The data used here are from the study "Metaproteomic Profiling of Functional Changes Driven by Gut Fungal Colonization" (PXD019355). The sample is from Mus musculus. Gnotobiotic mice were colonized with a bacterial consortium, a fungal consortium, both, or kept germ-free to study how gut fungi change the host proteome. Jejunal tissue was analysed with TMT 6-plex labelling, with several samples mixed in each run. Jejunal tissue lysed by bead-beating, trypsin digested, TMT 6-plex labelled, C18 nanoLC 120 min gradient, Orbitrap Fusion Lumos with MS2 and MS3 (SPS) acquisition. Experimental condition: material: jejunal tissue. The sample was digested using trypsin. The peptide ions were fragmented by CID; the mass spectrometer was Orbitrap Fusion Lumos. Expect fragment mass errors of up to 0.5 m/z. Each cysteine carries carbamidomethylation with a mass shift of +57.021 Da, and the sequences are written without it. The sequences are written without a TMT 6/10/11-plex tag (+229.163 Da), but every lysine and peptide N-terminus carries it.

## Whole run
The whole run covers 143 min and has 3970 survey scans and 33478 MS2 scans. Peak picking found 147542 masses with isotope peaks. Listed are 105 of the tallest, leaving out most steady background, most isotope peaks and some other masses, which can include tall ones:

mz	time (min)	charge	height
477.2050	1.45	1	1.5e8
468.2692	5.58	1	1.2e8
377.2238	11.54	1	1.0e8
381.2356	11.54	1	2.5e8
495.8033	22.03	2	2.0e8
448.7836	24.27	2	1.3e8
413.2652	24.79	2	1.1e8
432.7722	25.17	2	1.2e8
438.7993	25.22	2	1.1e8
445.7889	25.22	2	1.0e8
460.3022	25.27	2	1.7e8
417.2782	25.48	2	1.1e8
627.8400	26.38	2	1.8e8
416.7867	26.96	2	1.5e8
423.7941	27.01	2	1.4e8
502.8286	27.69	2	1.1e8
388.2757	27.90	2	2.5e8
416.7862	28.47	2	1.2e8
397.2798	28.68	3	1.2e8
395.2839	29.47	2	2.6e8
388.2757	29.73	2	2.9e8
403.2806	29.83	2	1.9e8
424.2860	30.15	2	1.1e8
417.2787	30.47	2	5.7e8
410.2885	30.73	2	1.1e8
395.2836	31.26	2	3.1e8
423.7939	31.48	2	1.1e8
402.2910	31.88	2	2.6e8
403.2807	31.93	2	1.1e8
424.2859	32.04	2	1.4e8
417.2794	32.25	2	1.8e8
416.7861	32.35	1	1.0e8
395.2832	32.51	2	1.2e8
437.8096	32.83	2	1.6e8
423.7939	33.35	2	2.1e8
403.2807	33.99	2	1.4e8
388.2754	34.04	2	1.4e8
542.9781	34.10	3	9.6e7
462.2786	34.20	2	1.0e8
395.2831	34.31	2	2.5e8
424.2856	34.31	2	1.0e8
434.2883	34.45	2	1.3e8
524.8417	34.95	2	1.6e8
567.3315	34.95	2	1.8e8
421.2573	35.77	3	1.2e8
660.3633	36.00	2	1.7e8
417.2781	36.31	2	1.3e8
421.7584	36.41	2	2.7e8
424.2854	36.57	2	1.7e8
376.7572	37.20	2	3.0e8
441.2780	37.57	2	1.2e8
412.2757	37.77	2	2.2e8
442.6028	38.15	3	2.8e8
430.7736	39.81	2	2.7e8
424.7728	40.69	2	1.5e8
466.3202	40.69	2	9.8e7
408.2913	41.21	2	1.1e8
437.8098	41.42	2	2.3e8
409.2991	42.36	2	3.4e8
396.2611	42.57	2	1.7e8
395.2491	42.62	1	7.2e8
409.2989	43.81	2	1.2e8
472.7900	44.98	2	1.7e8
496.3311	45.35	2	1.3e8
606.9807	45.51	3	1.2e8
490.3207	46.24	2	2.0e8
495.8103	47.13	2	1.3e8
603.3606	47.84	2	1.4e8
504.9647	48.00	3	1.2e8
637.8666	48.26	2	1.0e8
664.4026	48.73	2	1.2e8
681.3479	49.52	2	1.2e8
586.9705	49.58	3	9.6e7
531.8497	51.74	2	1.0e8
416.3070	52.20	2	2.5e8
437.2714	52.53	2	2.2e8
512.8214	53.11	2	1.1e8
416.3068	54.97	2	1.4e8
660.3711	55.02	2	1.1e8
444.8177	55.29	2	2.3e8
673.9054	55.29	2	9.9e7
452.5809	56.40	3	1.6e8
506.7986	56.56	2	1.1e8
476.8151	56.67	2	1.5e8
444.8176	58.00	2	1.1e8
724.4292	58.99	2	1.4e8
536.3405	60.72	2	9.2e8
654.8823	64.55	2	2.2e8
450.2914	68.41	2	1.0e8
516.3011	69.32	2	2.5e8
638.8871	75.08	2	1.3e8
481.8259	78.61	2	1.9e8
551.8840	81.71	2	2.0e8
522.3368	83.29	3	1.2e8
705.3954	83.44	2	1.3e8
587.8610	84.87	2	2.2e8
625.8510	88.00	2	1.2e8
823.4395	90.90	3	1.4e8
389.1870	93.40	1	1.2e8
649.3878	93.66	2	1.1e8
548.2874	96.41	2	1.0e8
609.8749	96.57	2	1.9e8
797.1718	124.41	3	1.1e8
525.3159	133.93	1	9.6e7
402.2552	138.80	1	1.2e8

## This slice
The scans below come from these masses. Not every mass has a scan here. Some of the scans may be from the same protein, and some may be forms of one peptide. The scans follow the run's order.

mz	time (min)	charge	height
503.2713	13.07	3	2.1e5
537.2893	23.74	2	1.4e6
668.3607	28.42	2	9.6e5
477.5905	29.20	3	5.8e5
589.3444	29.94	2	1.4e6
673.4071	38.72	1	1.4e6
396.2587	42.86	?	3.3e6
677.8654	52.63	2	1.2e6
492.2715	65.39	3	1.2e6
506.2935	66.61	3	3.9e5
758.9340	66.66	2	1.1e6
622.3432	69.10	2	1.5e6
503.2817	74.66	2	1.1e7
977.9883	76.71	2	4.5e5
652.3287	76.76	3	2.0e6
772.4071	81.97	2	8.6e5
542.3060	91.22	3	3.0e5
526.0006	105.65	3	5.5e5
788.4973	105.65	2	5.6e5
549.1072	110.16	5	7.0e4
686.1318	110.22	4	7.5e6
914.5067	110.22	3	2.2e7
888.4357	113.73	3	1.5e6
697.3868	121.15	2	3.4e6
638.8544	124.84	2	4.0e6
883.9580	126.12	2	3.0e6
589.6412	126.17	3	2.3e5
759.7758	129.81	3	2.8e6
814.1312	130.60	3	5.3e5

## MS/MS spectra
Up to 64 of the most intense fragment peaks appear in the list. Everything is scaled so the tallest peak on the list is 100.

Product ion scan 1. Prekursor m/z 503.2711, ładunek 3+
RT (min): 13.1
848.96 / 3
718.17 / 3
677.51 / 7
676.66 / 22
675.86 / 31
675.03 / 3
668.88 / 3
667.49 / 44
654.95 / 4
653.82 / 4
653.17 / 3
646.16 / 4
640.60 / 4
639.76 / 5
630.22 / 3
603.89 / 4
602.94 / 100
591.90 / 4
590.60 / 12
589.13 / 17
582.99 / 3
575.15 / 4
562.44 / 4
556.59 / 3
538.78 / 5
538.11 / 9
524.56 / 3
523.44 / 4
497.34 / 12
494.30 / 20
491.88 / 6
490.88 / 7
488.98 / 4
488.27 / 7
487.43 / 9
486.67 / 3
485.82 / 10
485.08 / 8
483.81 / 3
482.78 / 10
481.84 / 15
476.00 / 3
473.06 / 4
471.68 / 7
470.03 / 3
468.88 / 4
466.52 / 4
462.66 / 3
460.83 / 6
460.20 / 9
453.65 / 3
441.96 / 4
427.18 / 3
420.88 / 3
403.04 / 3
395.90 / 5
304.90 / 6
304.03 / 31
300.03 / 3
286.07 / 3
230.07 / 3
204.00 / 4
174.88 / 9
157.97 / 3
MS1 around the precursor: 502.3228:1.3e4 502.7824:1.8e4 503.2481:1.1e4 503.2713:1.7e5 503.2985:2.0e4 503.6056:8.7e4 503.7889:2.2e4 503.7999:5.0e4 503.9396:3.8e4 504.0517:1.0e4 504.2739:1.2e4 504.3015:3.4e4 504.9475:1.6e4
Assignment: ETEEKEER
Confidence: 98%
Annotated peaks:
174.88  y1
304.03  y2
589.13  b3
718.17  b4
538.11  b5²⁺
602.94  b6²⁺
667.49  b7²⁺
460.20  b2 or y5²⁺
497.34  prec-H2O³⁺

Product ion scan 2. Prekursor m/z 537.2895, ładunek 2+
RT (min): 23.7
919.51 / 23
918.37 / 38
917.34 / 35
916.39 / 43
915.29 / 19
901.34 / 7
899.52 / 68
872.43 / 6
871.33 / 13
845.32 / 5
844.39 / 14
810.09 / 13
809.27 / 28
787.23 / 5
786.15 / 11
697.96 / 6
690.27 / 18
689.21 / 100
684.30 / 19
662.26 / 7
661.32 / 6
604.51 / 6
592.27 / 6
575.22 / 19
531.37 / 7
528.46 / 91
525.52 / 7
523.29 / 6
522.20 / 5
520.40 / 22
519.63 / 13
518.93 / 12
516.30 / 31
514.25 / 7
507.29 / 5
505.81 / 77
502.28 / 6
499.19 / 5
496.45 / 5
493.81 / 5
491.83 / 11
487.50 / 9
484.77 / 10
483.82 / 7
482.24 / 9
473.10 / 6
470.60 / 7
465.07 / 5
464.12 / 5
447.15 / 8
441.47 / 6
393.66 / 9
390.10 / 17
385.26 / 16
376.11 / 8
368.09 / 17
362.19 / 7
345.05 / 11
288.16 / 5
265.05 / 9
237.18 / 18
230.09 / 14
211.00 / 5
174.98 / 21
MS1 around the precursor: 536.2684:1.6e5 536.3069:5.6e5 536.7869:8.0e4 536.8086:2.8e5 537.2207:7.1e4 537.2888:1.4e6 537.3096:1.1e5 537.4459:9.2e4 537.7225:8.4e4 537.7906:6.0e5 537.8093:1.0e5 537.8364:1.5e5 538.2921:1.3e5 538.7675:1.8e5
Assignment: CGQNPLR
Confidence: 99%
Annotated peaks:
174.98  y1
288.16  y2
385.26  y3
499.19  y4
684.30  y6
390.10  b1
447.15  b2
575.22  b3
689.21  b4
899.52  b6
368.09  y3-NH3
482.24  y4-NH3
362.19  a1
661.32  a4
528.46  prec-H2O²⁺
690.27  b4 13C

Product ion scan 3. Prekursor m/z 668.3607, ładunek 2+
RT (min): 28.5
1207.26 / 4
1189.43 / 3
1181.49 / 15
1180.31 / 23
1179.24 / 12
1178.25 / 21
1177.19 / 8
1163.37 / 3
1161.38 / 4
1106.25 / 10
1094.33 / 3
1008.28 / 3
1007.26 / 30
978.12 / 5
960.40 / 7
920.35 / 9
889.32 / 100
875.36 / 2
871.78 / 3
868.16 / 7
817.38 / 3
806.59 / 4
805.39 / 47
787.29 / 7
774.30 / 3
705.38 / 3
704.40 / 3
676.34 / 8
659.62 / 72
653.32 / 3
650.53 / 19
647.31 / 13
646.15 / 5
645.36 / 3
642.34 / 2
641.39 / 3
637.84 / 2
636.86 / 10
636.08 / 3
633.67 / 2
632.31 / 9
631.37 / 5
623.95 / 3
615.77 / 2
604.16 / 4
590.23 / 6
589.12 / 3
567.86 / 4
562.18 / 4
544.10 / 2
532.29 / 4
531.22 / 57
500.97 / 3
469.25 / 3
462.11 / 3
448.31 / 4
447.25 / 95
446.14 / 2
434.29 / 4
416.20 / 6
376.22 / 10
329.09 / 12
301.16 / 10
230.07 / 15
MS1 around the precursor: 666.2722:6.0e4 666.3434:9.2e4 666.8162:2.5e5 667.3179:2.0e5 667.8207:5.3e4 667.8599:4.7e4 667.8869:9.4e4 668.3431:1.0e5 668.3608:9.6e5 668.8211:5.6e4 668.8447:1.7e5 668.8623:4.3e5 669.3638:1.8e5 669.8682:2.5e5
Assignment: VSDENDAK
Confidence: 99%
Annotated peaks:
376.22  y1
447.25  y2
562.18  y3
676.34  y4
805.39  y5
920.35  y6
1007.26  y7
329.09  b1
416.20  b2
531.22  b3
774.30  b5
889.32  b6
960.40  b7
787.29  y5-H2O
301.16  a1
632.31  a4
659.62  prec-H2O²⁺
448.31  y2 13C
532.29  b3 13C
1008.28  y7 13C

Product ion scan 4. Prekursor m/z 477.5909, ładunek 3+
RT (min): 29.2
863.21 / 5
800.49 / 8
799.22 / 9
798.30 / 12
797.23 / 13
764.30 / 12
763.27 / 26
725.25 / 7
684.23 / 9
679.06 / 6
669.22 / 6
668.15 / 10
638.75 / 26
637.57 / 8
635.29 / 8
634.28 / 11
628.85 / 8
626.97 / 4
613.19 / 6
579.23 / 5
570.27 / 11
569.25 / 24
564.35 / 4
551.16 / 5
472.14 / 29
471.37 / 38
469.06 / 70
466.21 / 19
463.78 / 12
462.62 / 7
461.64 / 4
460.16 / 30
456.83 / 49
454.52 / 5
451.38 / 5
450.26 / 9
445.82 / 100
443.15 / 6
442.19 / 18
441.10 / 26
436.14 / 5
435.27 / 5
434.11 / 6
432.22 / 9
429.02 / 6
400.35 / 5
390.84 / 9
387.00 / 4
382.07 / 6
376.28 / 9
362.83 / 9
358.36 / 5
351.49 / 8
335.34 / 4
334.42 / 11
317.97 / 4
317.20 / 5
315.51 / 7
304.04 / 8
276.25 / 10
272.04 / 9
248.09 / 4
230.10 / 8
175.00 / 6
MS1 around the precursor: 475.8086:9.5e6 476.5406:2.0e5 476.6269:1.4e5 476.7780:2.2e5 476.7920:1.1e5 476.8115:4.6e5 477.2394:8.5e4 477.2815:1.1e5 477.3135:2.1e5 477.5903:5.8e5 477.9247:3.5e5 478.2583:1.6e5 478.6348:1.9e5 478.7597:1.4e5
Assignment: QLYEVQHER
Confidence: 99%
Annotated peaks:
175.00  y1
304.04  y2
441.10  y3
569.25  y4
668.15  y5
334.42  y5²⁺
797.23  y6
634.28  b3
763.27  b4
382.07  b4²⁺
564.35  b7²⁺
628.85  b8²⁺
551.16  y4-H2O
570.27  y4 13C
764.30  b4 13C

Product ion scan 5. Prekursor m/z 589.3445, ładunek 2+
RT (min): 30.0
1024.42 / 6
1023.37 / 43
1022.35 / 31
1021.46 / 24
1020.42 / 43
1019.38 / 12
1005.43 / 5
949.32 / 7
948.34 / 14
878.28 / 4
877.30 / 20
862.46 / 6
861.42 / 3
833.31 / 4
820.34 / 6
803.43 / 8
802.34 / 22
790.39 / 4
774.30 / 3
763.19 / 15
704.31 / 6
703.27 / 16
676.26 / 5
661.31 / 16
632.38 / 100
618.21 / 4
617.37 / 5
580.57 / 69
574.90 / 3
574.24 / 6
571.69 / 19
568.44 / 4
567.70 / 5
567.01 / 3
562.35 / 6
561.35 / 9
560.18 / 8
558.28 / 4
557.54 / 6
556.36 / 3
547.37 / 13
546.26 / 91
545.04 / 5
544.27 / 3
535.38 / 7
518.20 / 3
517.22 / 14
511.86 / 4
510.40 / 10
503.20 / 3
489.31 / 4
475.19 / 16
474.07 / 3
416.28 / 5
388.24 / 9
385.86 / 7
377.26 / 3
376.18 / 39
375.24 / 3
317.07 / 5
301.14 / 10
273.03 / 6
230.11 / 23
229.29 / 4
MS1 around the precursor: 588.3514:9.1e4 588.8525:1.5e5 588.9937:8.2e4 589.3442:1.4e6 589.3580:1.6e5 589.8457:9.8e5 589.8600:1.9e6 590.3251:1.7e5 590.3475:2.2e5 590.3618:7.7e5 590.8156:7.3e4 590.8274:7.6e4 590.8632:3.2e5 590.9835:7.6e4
Assignment: SAEGVEK
Confidence: 75%
Alternative assignments: SAEGEVK (prob. 15%)
The order of two neighbouring residues is in doubt.
Annotated peaks, taking the likeliest candidate:
376.18  y1
661.31  y4
790.39  y5
861.42  y6
317.07  b1
388.24  b2
517.22  b3
574.24  b4
802.34  b6
489.31  a3
546.26  a4
580.57  prec-H2O²⁺
377.26  y1 13C
518.20  b3 13C
803.43  b6 13C

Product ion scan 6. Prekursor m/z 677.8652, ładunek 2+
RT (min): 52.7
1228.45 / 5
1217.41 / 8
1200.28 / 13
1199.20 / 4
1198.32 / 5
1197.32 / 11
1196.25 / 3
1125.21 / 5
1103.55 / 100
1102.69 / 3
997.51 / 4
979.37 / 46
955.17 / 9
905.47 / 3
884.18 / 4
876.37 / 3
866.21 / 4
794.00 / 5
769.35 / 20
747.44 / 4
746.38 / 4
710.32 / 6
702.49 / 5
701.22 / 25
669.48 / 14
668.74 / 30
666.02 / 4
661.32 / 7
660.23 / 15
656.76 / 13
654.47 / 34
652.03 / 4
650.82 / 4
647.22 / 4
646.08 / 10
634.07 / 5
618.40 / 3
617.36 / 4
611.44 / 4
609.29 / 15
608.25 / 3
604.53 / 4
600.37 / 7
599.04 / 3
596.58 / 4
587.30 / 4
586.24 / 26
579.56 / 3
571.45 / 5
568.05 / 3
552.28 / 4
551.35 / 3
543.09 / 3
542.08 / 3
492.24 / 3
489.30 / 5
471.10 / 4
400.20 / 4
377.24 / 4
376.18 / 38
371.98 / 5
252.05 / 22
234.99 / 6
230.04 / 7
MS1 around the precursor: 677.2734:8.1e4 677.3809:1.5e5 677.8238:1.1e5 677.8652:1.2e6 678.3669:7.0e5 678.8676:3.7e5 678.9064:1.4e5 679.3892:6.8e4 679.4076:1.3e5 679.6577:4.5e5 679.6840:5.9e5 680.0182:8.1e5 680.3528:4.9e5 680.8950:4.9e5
Assignment: GIADDYDK
Confidence: 95%
Annotated peaks:
376.18  y1
654.47  y3
769.35  y4
955.17  y6
400.20  b2
471.10  b3
586.24  b4
701.22  b5
979.37  b7
668.74  prec-H2O²⁺
377.24  y1 13C
587.30  b4 13C

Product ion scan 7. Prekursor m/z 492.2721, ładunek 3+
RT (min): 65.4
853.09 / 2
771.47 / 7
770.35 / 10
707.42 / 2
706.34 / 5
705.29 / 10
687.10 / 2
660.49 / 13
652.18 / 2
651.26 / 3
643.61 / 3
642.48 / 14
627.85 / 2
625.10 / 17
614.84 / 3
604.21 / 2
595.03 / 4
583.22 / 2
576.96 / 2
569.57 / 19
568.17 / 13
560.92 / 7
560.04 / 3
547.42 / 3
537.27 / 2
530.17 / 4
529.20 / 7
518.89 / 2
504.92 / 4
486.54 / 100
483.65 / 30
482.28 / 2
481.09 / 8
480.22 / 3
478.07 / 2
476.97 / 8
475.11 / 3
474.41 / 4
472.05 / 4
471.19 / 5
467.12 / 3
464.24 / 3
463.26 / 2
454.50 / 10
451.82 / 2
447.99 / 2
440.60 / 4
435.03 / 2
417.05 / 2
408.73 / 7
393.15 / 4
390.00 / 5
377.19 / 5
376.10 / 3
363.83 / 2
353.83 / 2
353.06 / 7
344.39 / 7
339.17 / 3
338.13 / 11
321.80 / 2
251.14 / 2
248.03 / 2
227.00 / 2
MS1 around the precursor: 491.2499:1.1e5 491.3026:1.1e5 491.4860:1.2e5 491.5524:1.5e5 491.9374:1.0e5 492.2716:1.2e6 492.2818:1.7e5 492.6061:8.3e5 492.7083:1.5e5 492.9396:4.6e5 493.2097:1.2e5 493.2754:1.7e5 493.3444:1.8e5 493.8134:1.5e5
Assignment: WLLQHTEYR
Confidence: 99%
Annotated peaks:
338.13  y2
467.12  y3
568.17  y4
705.29  y5
353.06  y5²⁺
529.20  b2
770.35  b4
454.50  b5²⁺
504.92  b6²⁺
569.57  b7²⁺
642.48  b3 or b8-NH3²⁺
486.54  prec-H2O³⁺
706.34  y5 13C

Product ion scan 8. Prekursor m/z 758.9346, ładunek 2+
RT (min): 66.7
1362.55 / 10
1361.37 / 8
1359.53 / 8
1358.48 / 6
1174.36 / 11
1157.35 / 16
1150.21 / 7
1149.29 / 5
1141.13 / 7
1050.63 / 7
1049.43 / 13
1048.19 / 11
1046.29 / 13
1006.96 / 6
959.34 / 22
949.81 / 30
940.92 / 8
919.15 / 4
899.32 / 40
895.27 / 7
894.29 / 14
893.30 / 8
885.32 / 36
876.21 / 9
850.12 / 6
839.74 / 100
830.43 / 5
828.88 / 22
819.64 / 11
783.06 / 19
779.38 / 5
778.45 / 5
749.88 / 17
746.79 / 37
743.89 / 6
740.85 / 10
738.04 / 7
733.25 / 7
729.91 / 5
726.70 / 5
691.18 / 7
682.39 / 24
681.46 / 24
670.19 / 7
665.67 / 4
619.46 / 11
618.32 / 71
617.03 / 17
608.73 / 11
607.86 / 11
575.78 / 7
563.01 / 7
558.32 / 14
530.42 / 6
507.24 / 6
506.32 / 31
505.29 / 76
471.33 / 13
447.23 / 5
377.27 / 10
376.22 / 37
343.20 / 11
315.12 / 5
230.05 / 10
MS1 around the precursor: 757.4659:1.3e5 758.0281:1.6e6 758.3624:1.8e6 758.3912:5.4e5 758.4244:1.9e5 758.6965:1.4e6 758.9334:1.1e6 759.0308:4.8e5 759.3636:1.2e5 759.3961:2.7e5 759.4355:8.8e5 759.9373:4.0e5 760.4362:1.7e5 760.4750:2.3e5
Assignment: IQSPEDLEK
Confidence: 99%
Annotated peaks:
376.22  y1
505.29  y2
618.32  y3
733.25  y4
959.34  y6
343.20  b1
471.33  b2
558.32  b3
899.32  b6
315.12  a1
530.42  a3
749.88  prec-H2O²⁺
377.27  y1 13C
506.32  y2 13C
619.46  y3 13C

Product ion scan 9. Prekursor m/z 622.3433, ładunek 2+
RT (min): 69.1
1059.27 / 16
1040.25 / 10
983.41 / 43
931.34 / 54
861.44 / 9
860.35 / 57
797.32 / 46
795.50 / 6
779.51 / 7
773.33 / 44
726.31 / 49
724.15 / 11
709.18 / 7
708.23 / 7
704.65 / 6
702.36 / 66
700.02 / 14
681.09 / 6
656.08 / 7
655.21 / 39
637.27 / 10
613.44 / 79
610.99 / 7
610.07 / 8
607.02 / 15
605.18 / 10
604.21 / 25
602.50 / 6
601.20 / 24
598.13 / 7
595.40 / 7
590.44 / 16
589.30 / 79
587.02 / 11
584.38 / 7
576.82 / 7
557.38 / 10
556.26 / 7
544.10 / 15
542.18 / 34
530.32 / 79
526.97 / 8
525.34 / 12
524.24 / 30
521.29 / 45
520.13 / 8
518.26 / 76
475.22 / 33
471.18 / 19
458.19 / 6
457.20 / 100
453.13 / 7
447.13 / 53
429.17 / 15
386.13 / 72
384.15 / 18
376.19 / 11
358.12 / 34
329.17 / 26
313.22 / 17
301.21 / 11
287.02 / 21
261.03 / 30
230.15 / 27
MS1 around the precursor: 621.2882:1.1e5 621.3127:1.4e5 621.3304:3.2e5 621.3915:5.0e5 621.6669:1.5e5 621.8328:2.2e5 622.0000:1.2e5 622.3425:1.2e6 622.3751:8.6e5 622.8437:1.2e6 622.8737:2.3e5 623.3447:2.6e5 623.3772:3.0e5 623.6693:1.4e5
Assignment: unassigned

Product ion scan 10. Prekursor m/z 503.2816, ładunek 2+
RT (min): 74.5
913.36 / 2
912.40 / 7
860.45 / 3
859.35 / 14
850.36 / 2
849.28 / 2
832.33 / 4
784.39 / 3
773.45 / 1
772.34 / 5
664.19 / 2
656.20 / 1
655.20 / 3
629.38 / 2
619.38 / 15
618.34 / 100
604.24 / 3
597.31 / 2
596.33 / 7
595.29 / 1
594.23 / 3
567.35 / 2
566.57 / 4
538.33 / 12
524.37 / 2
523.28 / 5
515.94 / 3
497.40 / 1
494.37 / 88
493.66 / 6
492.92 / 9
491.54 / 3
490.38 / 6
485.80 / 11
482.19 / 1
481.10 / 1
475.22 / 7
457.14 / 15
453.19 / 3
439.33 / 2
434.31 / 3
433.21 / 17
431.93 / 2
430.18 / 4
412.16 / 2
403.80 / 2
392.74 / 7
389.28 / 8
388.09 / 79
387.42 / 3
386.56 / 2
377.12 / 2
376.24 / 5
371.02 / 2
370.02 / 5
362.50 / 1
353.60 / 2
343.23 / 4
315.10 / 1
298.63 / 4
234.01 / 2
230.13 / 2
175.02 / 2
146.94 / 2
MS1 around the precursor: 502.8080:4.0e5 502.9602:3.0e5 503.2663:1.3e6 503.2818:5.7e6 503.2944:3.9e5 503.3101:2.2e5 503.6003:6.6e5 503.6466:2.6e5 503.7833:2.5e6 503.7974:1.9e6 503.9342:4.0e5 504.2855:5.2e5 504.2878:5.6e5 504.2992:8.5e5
Assignment: FLQPGSQ
Confidence: 90%
Annotated peaks:
234.01  y2
388.09  y4
629.38  y6
377.12  b1
490.38  b2
618.34  b3
772.34  b5
859.35  b6
370.02  y4-H2O
494.37  prec-H2O²⁺
389.28  y4 13C
619.38  b3 13C
773.45  b5 13C
860.45  b6 13C

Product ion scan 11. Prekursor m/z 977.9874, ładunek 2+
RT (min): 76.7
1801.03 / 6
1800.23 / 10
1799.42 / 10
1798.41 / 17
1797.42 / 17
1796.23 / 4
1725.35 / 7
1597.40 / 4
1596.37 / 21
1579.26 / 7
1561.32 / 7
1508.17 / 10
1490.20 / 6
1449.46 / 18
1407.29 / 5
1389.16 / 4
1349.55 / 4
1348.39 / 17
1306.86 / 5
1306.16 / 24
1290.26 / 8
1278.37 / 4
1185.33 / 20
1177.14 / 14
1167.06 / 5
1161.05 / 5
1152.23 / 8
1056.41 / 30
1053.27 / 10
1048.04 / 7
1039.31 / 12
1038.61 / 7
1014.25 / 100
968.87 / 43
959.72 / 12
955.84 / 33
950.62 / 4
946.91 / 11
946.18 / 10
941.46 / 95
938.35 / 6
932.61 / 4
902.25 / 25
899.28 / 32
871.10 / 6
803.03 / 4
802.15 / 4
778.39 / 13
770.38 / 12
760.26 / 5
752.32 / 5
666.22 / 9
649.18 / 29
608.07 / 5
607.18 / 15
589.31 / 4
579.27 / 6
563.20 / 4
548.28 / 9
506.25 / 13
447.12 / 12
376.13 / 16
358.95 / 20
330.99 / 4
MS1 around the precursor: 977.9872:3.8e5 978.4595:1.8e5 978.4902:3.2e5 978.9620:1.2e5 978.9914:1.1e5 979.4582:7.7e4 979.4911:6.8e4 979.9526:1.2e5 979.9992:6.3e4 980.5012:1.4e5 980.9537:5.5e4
Assignment: EFTYEDYETTAK
Confidence: 99%
Annotated peaks:
376.13  y1
447.12  y2
548.28  y3
649.18  y4
778.39  y5
941.46  y6
1056.41  y7
1185.33  y8
1348.39  y9
1449.46  y10
1596.37  y11
358.95  b1
506.25  b2
607.18  b3
770.38  b4
899.28  b5
1014.25  b6
1177.14  b7
1306.16  b8
1407.29  b9
760.26  y5-H2O
1039.31  y7-NH3
589.31  b3-H2O
752.32  b4-H2O
1561.32  b11-H2O
330.99  a1
579.27  a3
871.10  a5
1278.37  a8
968.87  prec-H2O²⁺
608.07  b3 13C
1349.55  y9 13C
1597.40  y11 13C

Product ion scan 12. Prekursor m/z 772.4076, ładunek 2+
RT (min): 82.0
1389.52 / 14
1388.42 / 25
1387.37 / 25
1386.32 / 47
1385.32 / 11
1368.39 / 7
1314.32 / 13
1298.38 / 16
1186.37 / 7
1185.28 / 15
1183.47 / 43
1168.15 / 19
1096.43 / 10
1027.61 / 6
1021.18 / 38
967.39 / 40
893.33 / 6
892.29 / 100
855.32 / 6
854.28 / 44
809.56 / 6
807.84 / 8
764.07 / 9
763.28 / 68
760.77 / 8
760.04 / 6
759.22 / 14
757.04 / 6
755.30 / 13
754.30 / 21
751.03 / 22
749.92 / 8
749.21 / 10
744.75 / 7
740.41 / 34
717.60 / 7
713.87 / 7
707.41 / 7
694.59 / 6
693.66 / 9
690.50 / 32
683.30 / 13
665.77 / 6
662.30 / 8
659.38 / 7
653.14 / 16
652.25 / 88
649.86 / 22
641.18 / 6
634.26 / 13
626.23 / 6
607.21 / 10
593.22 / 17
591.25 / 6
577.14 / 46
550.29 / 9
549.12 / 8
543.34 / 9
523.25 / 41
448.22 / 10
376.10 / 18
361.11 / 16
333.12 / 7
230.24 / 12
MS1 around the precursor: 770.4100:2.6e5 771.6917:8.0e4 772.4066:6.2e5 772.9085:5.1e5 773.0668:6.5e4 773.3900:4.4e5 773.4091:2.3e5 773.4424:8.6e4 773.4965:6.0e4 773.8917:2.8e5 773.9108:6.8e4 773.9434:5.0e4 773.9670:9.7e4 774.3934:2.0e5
Assignment: MSEISDEFK
Confidence: 99%
Annotated peaks:
376.10  y1
523.25  y2
652.25  y3
854.28  y5
967.39  y6
1096.43  y7
1183.47  y8
361.11  b1
448.22  b2
577.14  b3
892.29  b6
634.26  y3-H2O
759.22  b5-H2O
333.12  a1
549.12  a3
749.21  y4-H2O or a5
763.28  prec-H2O²⁺
653.14  y3 13C
760.04  b5-H2O 13C
855.32  y5 13C
893.33  b6 13C

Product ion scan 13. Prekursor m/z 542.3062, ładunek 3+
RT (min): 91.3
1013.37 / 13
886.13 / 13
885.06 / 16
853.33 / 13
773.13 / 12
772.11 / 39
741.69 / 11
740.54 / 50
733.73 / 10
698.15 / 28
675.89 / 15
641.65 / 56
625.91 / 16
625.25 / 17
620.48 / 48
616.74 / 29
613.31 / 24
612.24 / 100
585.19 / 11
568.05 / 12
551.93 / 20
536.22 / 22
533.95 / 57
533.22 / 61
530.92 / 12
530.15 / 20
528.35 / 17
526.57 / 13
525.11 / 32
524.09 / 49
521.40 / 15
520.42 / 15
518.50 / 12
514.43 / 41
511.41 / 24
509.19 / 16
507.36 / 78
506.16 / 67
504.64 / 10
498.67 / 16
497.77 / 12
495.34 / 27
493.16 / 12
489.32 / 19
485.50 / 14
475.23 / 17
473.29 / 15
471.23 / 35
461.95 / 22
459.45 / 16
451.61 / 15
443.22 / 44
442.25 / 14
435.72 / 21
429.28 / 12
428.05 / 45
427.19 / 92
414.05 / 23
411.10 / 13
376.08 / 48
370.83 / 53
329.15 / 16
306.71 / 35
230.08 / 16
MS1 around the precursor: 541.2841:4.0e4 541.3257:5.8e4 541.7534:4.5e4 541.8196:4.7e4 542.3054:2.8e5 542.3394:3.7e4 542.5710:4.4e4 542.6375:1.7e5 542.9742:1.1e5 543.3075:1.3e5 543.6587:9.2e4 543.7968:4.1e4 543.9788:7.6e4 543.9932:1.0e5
Assignment: IGQLVLCPPDQR
Confidence: 99%
Annotated peaks:
612.24  y5
306.71  y5²⁺
772.11  y6
443.22  y7²⁺
493.16  y8²⁺
528.35  b3
740.54  b5
427.19  b6²⁺
507.36  b7²⁺
641.65  y11²⁺ or b4
741.69  b5 13C
773.13  y6 13C

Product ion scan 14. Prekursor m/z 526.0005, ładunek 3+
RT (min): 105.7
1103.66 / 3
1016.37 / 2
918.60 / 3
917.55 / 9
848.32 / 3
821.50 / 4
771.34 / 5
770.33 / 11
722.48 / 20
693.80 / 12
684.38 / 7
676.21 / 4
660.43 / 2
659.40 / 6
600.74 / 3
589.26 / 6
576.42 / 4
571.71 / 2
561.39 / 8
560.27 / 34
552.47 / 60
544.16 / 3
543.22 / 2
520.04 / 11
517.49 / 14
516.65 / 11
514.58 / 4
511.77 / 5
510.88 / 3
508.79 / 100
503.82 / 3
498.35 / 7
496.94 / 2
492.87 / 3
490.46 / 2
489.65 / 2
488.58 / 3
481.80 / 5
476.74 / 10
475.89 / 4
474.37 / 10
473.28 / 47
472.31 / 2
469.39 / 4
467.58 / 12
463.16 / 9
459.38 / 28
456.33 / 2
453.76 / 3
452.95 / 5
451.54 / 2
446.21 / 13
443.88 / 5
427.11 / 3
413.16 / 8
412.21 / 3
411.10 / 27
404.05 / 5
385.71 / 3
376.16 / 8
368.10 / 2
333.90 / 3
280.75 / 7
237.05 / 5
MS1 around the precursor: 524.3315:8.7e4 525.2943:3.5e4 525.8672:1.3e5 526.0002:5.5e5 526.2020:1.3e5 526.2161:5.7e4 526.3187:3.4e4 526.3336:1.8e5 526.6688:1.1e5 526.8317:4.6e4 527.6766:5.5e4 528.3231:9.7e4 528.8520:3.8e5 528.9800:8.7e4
Assignment: IIGSGIFVSPK
Confidence: 99%
Annotated peaks:
376.16  y1
473.28  y2
237.05  y2²⁺
560.27  y3
659.40  y4
456.33  b2
770.33  b6
385.71  b6²⁺
917.55  b7
459.38  b7²⁺
508.79  b8²⁺
1103.66  b9
552.47  b9²⁺
520.04  prec-H2O³⁺
474.37  y2 13C
561.39  y3 13C
660.43  y4 13C
771.34  b6 13C
918.60  b7 13C

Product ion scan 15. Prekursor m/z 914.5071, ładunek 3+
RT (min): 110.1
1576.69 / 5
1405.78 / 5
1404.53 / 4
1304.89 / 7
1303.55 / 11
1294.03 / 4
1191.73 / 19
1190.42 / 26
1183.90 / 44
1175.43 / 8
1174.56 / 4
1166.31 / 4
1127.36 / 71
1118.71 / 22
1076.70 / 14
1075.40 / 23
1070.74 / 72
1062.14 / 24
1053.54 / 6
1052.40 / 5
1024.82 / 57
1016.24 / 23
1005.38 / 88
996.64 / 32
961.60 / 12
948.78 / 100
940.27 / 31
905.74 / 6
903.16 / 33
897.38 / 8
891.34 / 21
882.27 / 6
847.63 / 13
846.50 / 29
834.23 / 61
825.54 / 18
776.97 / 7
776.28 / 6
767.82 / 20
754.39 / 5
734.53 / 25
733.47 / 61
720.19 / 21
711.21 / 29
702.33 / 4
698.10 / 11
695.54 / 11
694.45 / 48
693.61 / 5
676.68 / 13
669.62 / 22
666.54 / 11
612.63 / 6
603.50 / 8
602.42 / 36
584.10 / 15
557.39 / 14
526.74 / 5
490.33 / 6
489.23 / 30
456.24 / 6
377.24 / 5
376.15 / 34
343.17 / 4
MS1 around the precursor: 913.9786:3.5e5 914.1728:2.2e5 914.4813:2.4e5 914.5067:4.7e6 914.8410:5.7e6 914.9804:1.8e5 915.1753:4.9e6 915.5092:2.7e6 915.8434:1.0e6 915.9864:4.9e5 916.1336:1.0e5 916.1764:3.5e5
Assignment: IITHPNFNGNTLDNDIMLIK
Confidence: 99%
Annotated peaks:
376.15  y1
489.23  y2
602.42  y3
733.47  y4
846.50  y5
961.60  y6
1075.40  y7
1190.42  y8
1303.55  y9
1404.53  y10
1024.82  y16²⁺
343.17  b1
456.24  b2
557.39  b3
694.45  b4
1052.40  b7
526.74  b7²⁺
1166.31  b8
669.62  b10²⁺
720.19  b11²⁺
776.28  b12²⁺
834.23  b13²⁺
891.34  b14²⁺
948.78  b15²⁺
1005.38  b16²⁺
1070.74  b17²⁺
1127.36  b18²⁺
1183.90  b19²⁺
1174.56  b19-H2O²⁺
711.21  b11-H2O²⁺ or b11-NH3²⁺
767.82  b12-NH3²⁺ or b12-H2O²⁺
377.24  y1 13C
490.33  y2 13C
603.50  y3 13C
695.54  b4 13C
734.53  y4 13C
847.63  y5 13C

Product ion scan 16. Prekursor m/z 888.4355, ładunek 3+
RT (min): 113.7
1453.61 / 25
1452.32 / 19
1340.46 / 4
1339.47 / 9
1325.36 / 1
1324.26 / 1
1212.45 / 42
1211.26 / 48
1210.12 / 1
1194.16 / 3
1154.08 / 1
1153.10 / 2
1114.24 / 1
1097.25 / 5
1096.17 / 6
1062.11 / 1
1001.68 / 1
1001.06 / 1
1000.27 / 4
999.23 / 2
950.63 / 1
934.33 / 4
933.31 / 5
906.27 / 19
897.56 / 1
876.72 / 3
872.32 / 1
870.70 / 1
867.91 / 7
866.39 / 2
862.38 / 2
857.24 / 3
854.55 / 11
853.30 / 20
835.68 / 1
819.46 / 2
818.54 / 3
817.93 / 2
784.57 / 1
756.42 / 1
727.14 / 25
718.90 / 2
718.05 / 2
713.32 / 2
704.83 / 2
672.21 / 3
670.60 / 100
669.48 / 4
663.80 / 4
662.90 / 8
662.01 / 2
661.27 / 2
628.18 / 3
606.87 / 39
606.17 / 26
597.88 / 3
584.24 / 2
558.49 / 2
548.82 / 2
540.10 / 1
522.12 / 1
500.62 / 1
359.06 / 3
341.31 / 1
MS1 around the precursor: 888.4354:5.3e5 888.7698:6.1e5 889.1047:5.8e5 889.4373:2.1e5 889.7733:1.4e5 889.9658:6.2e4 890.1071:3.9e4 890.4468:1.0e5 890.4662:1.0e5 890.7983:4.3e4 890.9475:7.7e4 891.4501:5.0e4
Assignment: EAQIFDYNEIPNFPQSTVQGH
Confidence: 99%
Annotated peaks:
628.18  y6
853.30  y8
1000.27  y9
1211.26  y11
606.17  y11²⁺
662.90  y12²⁺
1453.61  y13
359.06  b1
818.54  b5
933.31  b6
1339.47  b9
670.60  b9²⁺
1452.32  b10
906.27  b13²⁺
727.14  y13²⁺ or b10²⁺
819.46  b5 13C
934.33  b6 13C
1212.45  y11 13C
1340.46  b9 13C

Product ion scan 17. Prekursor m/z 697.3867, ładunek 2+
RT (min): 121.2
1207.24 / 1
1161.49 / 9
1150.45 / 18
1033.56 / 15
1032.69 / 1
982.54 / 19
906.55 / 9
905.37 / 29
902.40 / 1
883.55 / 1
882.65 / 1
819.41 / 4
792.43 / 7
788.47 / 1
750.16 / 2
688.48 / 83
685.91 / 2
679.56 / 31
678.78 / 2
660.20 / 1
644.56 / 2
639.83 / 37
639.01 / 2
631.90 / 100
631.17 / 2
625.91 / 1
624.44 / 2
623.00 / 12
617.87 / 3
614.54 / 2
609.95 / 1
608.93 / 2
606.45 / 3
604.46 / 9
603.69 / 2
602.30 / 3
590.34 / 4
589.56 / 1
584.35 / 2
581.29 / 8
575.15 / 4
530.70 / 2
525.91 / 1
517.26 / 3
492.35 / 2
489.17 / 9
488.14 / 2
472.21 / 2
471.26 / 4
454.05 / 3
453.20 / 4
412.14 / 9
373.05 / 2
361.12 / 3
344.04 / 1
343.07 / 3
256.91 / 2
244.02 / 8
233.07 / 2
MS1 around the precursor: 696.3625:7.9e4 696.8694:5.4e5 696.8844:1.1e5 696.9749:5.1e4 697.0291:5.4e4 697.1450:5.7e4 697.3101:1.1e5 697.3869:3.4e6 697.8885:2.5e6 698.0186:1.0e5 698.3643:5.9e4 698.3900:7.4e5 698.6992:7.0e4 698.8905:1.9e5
Assignment: YVNWIQQTI
Confidence: 99%
Annotated peaks:
361.12  y3
489.17  y4
602.30  y5
492.35  b2
606.45  b3
792.43  b4
905.37  b5
1033.56  b6
1161.49  b7
343.07  y3-H2O
471.26  y4-H2O
688.48  prec-H2O²⁺
906.55  b5 13C

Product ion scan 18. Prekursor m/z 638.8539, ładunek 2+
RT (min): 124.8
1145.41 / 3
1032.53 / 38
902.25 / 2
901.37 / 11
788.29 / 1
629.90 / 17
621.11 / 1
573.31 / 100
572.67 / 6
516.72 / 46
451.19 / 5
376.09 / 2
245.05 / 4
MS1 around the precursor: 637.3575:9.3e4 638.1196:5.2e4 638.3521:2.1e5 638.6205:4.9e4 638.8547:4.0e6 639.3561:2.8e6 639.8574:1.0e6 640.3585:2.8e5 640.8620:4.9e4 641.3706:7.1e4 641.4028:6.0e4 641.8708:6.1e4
Assignment: TLDNDIMLI
Confidence: 99%
Annotated peaks:
245.05  y2
376.09  y3
788.29  b5
901.37  b6
1032.53  b7
1145.41  b8
629.90  prec-H2O²⁺
902.25  b6 13C

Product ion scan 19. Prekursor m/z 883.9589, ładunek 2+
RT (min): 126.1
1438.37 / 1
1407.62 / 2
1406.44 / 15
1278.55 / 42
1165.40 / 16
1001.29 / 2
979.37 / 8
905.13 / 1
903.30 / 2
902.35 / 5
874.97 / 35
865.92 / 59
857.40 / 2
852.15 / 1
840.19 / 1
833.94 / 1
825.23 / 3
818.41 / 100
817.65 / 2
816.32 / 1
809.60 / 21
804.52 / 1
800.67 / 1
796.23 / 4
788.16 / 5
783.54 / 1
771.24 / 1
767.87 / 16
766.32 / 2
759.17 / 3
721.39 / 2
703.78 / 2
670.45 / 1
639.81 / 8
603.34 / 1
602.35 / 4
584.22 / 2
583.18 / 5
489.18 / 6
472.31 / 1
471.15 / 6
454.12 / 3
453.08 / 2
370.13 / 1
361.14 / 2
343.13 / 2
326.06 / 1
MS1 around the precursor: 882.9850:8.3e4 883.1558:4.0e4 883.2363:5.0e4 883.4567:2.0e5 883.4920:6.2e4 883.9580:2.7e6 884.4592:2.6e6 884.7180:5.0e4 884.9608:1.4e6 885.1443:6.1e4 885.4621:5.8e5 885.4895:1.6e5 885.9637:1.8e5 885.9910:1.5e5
Relative to scan 17, this peptide measures about 373.14 Da heavier. Recurring here: that scan's y3 and y5. Shifted by that mass: that scan's b3 to 979.37 (b6 here), b4 to 1165.40 (b7 here), b6 to 1406.44 (b9 here).
Assignment: VCNYVNWIQQTI
Confidence: 95%
Annotated peaks:
361.14  y3
602.35  y5
902.35  y7
1278.55  y10
766.32  b4
979.37  b6
1165.40  b7
1406.44  b9
343.13  y3-H2O
874.97  prec-H2O²⁺
903.30  y7 13C
1407.62  b9 13C

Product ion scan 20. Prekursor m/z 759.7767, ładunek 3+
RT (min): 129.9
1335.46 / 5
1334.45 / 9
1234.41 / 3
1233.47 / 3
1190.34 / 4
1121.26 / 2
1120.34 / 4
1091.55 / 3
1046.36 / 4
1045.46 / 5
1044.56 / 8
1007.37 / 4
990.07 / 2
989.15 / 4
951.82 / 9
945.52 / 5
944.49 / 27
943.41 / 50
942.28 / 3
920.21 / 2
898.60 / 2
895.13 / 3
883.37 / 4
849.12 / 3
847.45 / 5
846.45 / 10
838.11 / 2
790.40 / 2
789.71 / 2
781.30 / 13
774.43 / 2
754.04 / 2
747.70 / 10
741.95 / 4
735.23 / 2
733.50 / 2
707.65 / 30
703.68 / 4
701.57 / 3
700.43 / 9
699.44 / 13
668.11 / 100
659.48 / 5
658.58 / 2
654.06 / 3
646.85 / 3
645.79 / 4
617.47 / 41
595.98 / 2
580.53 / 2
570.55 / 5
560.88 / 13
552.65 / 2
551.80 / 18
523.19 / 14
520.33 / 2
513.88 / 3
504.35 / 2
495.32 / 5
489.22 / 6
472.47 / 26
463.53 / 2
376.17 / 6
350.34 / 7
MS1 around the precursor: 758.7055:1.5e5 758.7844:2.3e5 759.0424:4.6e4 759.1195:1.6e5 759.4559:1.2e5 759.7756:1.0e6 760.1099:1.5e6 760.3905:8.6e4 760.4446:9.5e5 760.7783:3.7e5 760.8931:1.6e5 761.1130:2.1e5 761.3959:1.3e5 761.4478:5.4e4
Assignment: VEEFDASLLTPFPLLK
Confidence: 99%
Annotated peaks:
376.17  y1
489.22  y2
699.44  y4
846.45  y5
943.41  y6
472.47  y6²⁺
1044.56  y7
523.19  y7²⁺
1007.37  b7
560.88  b8²⁺
1233.47  b9
617.47  b9²⁺
1334.45  b10
668.11  b10²⁺
951.82  b15²⁺
551.80  b8-H2O²⁺
707.65  b11-H2O²⁺ or b11-NH3²⁺
781.30  b12-H2O²⁺ or b12-NH3²⁺
847.45  y5 13C
944.49  y6 13C
1045.46  y7 13C
1234.41  b9 13C
1335.46  b10 13C

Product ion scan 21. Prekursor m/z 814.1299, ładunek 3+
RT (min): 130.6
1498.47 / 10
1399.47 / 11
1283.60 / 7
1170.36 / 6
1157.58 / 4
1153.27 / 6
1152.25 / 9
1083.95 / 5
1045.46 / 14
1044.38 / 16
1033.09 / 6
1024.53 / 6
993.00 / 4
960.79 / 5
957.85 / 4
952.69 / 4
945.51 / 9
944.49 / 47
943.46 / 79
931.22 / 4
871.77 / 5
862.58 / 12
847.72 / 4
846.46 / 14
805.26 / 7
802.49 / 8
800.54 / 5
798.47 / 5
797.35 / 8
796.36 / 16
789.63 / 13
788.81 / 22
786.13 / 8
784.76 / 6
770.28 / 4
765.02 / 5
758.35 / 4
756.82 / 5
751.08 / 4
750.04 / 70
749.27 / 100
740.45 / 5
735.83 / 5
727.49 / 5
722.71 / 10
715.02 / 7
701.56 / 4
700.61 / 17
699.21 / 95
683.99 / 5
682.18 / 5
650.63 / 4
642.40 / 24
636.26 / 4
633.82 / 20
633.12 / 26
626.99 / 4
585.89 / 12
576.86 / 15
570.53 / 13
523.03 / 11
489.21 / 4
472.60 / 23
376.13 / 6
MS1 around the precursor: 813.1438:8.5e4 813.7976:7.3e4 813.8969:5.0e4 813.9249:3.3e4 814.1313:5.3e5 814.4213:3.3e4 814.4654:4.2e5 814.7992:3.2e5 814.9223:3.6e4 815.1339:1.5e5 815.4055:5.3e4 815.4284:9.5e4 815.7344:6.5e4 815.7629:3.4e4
Against scan 20, this peptide measures about 163.06 Da heavier. The peaks in common include scan 20's y1, y2, y4, y5, y6, y6²⁺, y7 and y7²⁺. Moved by the same mass, divided by the ion's charge: that scan's b7 to 1170.36 (b8 here), b8²⁺ to 642.40 (b9²⁺ here), b10²⁺ to 749.27 (b11²⁺ here), b15²⁺ to 1033.09 (b16²⁺ here).
Assignment: YVEEFDASLLTPFPLLK
Confidence: 99%
Annotated peaks:
376.13  y1
489.21  y2
699.21  y4
846.46  y5
943.46  y6
472.60  y6²⁺
1044.38  y7
523.03  y7²⁺
1157.58  y8
715.02  y11²⁺
1170.36  b8
585.89  b8²⁺
642.40  b9²⁺
749.27  b11²⁺
1033.09  b16²⁺
682.18  y4-NH3
1152.25  b8-H2O
576.86  b8-H2O²⁺
633.12  b9-H2O²⁺
788.81  b12-H2O²⁺
570.53  y8-H2O²⁺ or y8-NH3²⁺
944.49  y6 13C
1153.27  b8-H2O 13C

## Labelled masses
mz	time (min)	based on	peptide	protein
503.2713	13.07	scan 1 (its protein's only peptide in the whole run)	ETEEKEER	Gag protein (Q6YIY0) (rests on one peptide)
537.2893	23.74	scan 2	CGQNPLR	Pnp
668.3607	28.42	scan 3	VSDENDAK	Ddx39b (or a close relative)
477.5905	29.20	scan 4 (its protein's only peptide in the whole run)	QLYEVQHER	Oas1a (rests on one peptide)
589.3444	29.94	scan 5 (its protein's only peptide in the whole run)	SAEGVEK (uncertain)	Setmar, if the peptide is right (rests on one peptide)
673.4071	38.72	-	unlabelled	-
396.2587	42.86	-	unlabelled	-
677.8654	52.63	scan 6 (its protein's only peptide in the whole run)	GIADDYDK	Eif1b (or a close relative) (rests on one peptide)
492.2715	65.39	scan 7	WLLQHTEYR	Pnp
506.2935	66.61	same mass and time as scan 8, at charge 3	IQSPEDLEK	Gsta1 (or a close relative)
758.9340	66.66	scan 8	IQSPEDLEK	Gsta1 (or a close relative)
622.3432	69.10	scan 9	unlabelled	-
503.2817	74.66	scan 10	FLQPGSQ	Gsta1 (or a close relative)
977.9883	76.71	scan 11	EFTYEDYETTAK	Pnp
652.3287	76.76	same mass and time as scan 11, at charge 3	EFTYEDYETTAK	Pnp
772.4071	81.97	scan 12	MSEISDEFK	Copg1
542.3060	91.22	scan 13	IGQLVLCPPDQR	Gsta1 (or a close relative)
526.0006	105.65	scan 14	IIGSGIFVSPK	Slc7a8
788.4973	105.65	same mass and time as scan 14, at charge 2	IIGSGIFVSPK	Slc7a8
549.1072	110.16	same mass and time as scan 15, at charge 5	IITHPNFNGNTLDNDIMLIK	Trypsin (P00761) of Sus scrofa, a contaminant
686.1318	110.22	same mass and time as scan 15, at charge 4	IITHPNFNGNTLDNDIMLIK	Trypsin (P00761) of Sus scrofa, a contaminant
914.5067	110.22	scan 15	IITHPNFNGNTLDNDIMLIK	Trypsin (P00761) of Sus scrofa, a contaminant
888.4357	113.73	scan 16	EAQIFDYNEIPNFPQSTVQGH	Pnp
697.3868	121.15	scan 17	YVNWIQQTI	Trypsin (P00761) of Sus scrofa, a contaminant
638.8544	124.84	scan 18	TLDNDIMLI	Trypsin (P00761) of Sus scrofa, a contaminant
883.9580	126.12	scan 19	VCNYVNWIQQTI	Trypsin (P00761) of Sus scrofa, a contaminant
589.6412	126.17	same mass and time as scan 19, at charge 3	VCNYVNWIQQTI	Trypsin (P00761) of Sus scrofa, a contaminant
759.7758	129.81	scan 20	VEEFDASLLTPFPLLK	Gsta1
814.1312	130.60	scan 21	YVEEFDASLLTPFPLLK	Gsta1

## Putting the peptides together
- Scans 2, 7, 11 and 16: 4 peptides of Purine nucleoside phosphorylase (Pnp, P23492). These scans cover residues 4-24, 44-64 and 142-148 of its 289 residues.
- Scans 8, 10, 13, 20 and 21: 5 peptides of Glutathione S-transferase A1 (Gsta1, P13745). These scans cover residues 35-43, 106-117, 166-182 and 197-203 of its 223 residues. 3 of the peptides could also come from a close relative.
- Scans 15, 17, 18 and 19: 4 peptides of Trypsin (P00761, Sus scrofa), a common contaminant. These scans cover residues 78-97 and 217-228 of its 231 residues.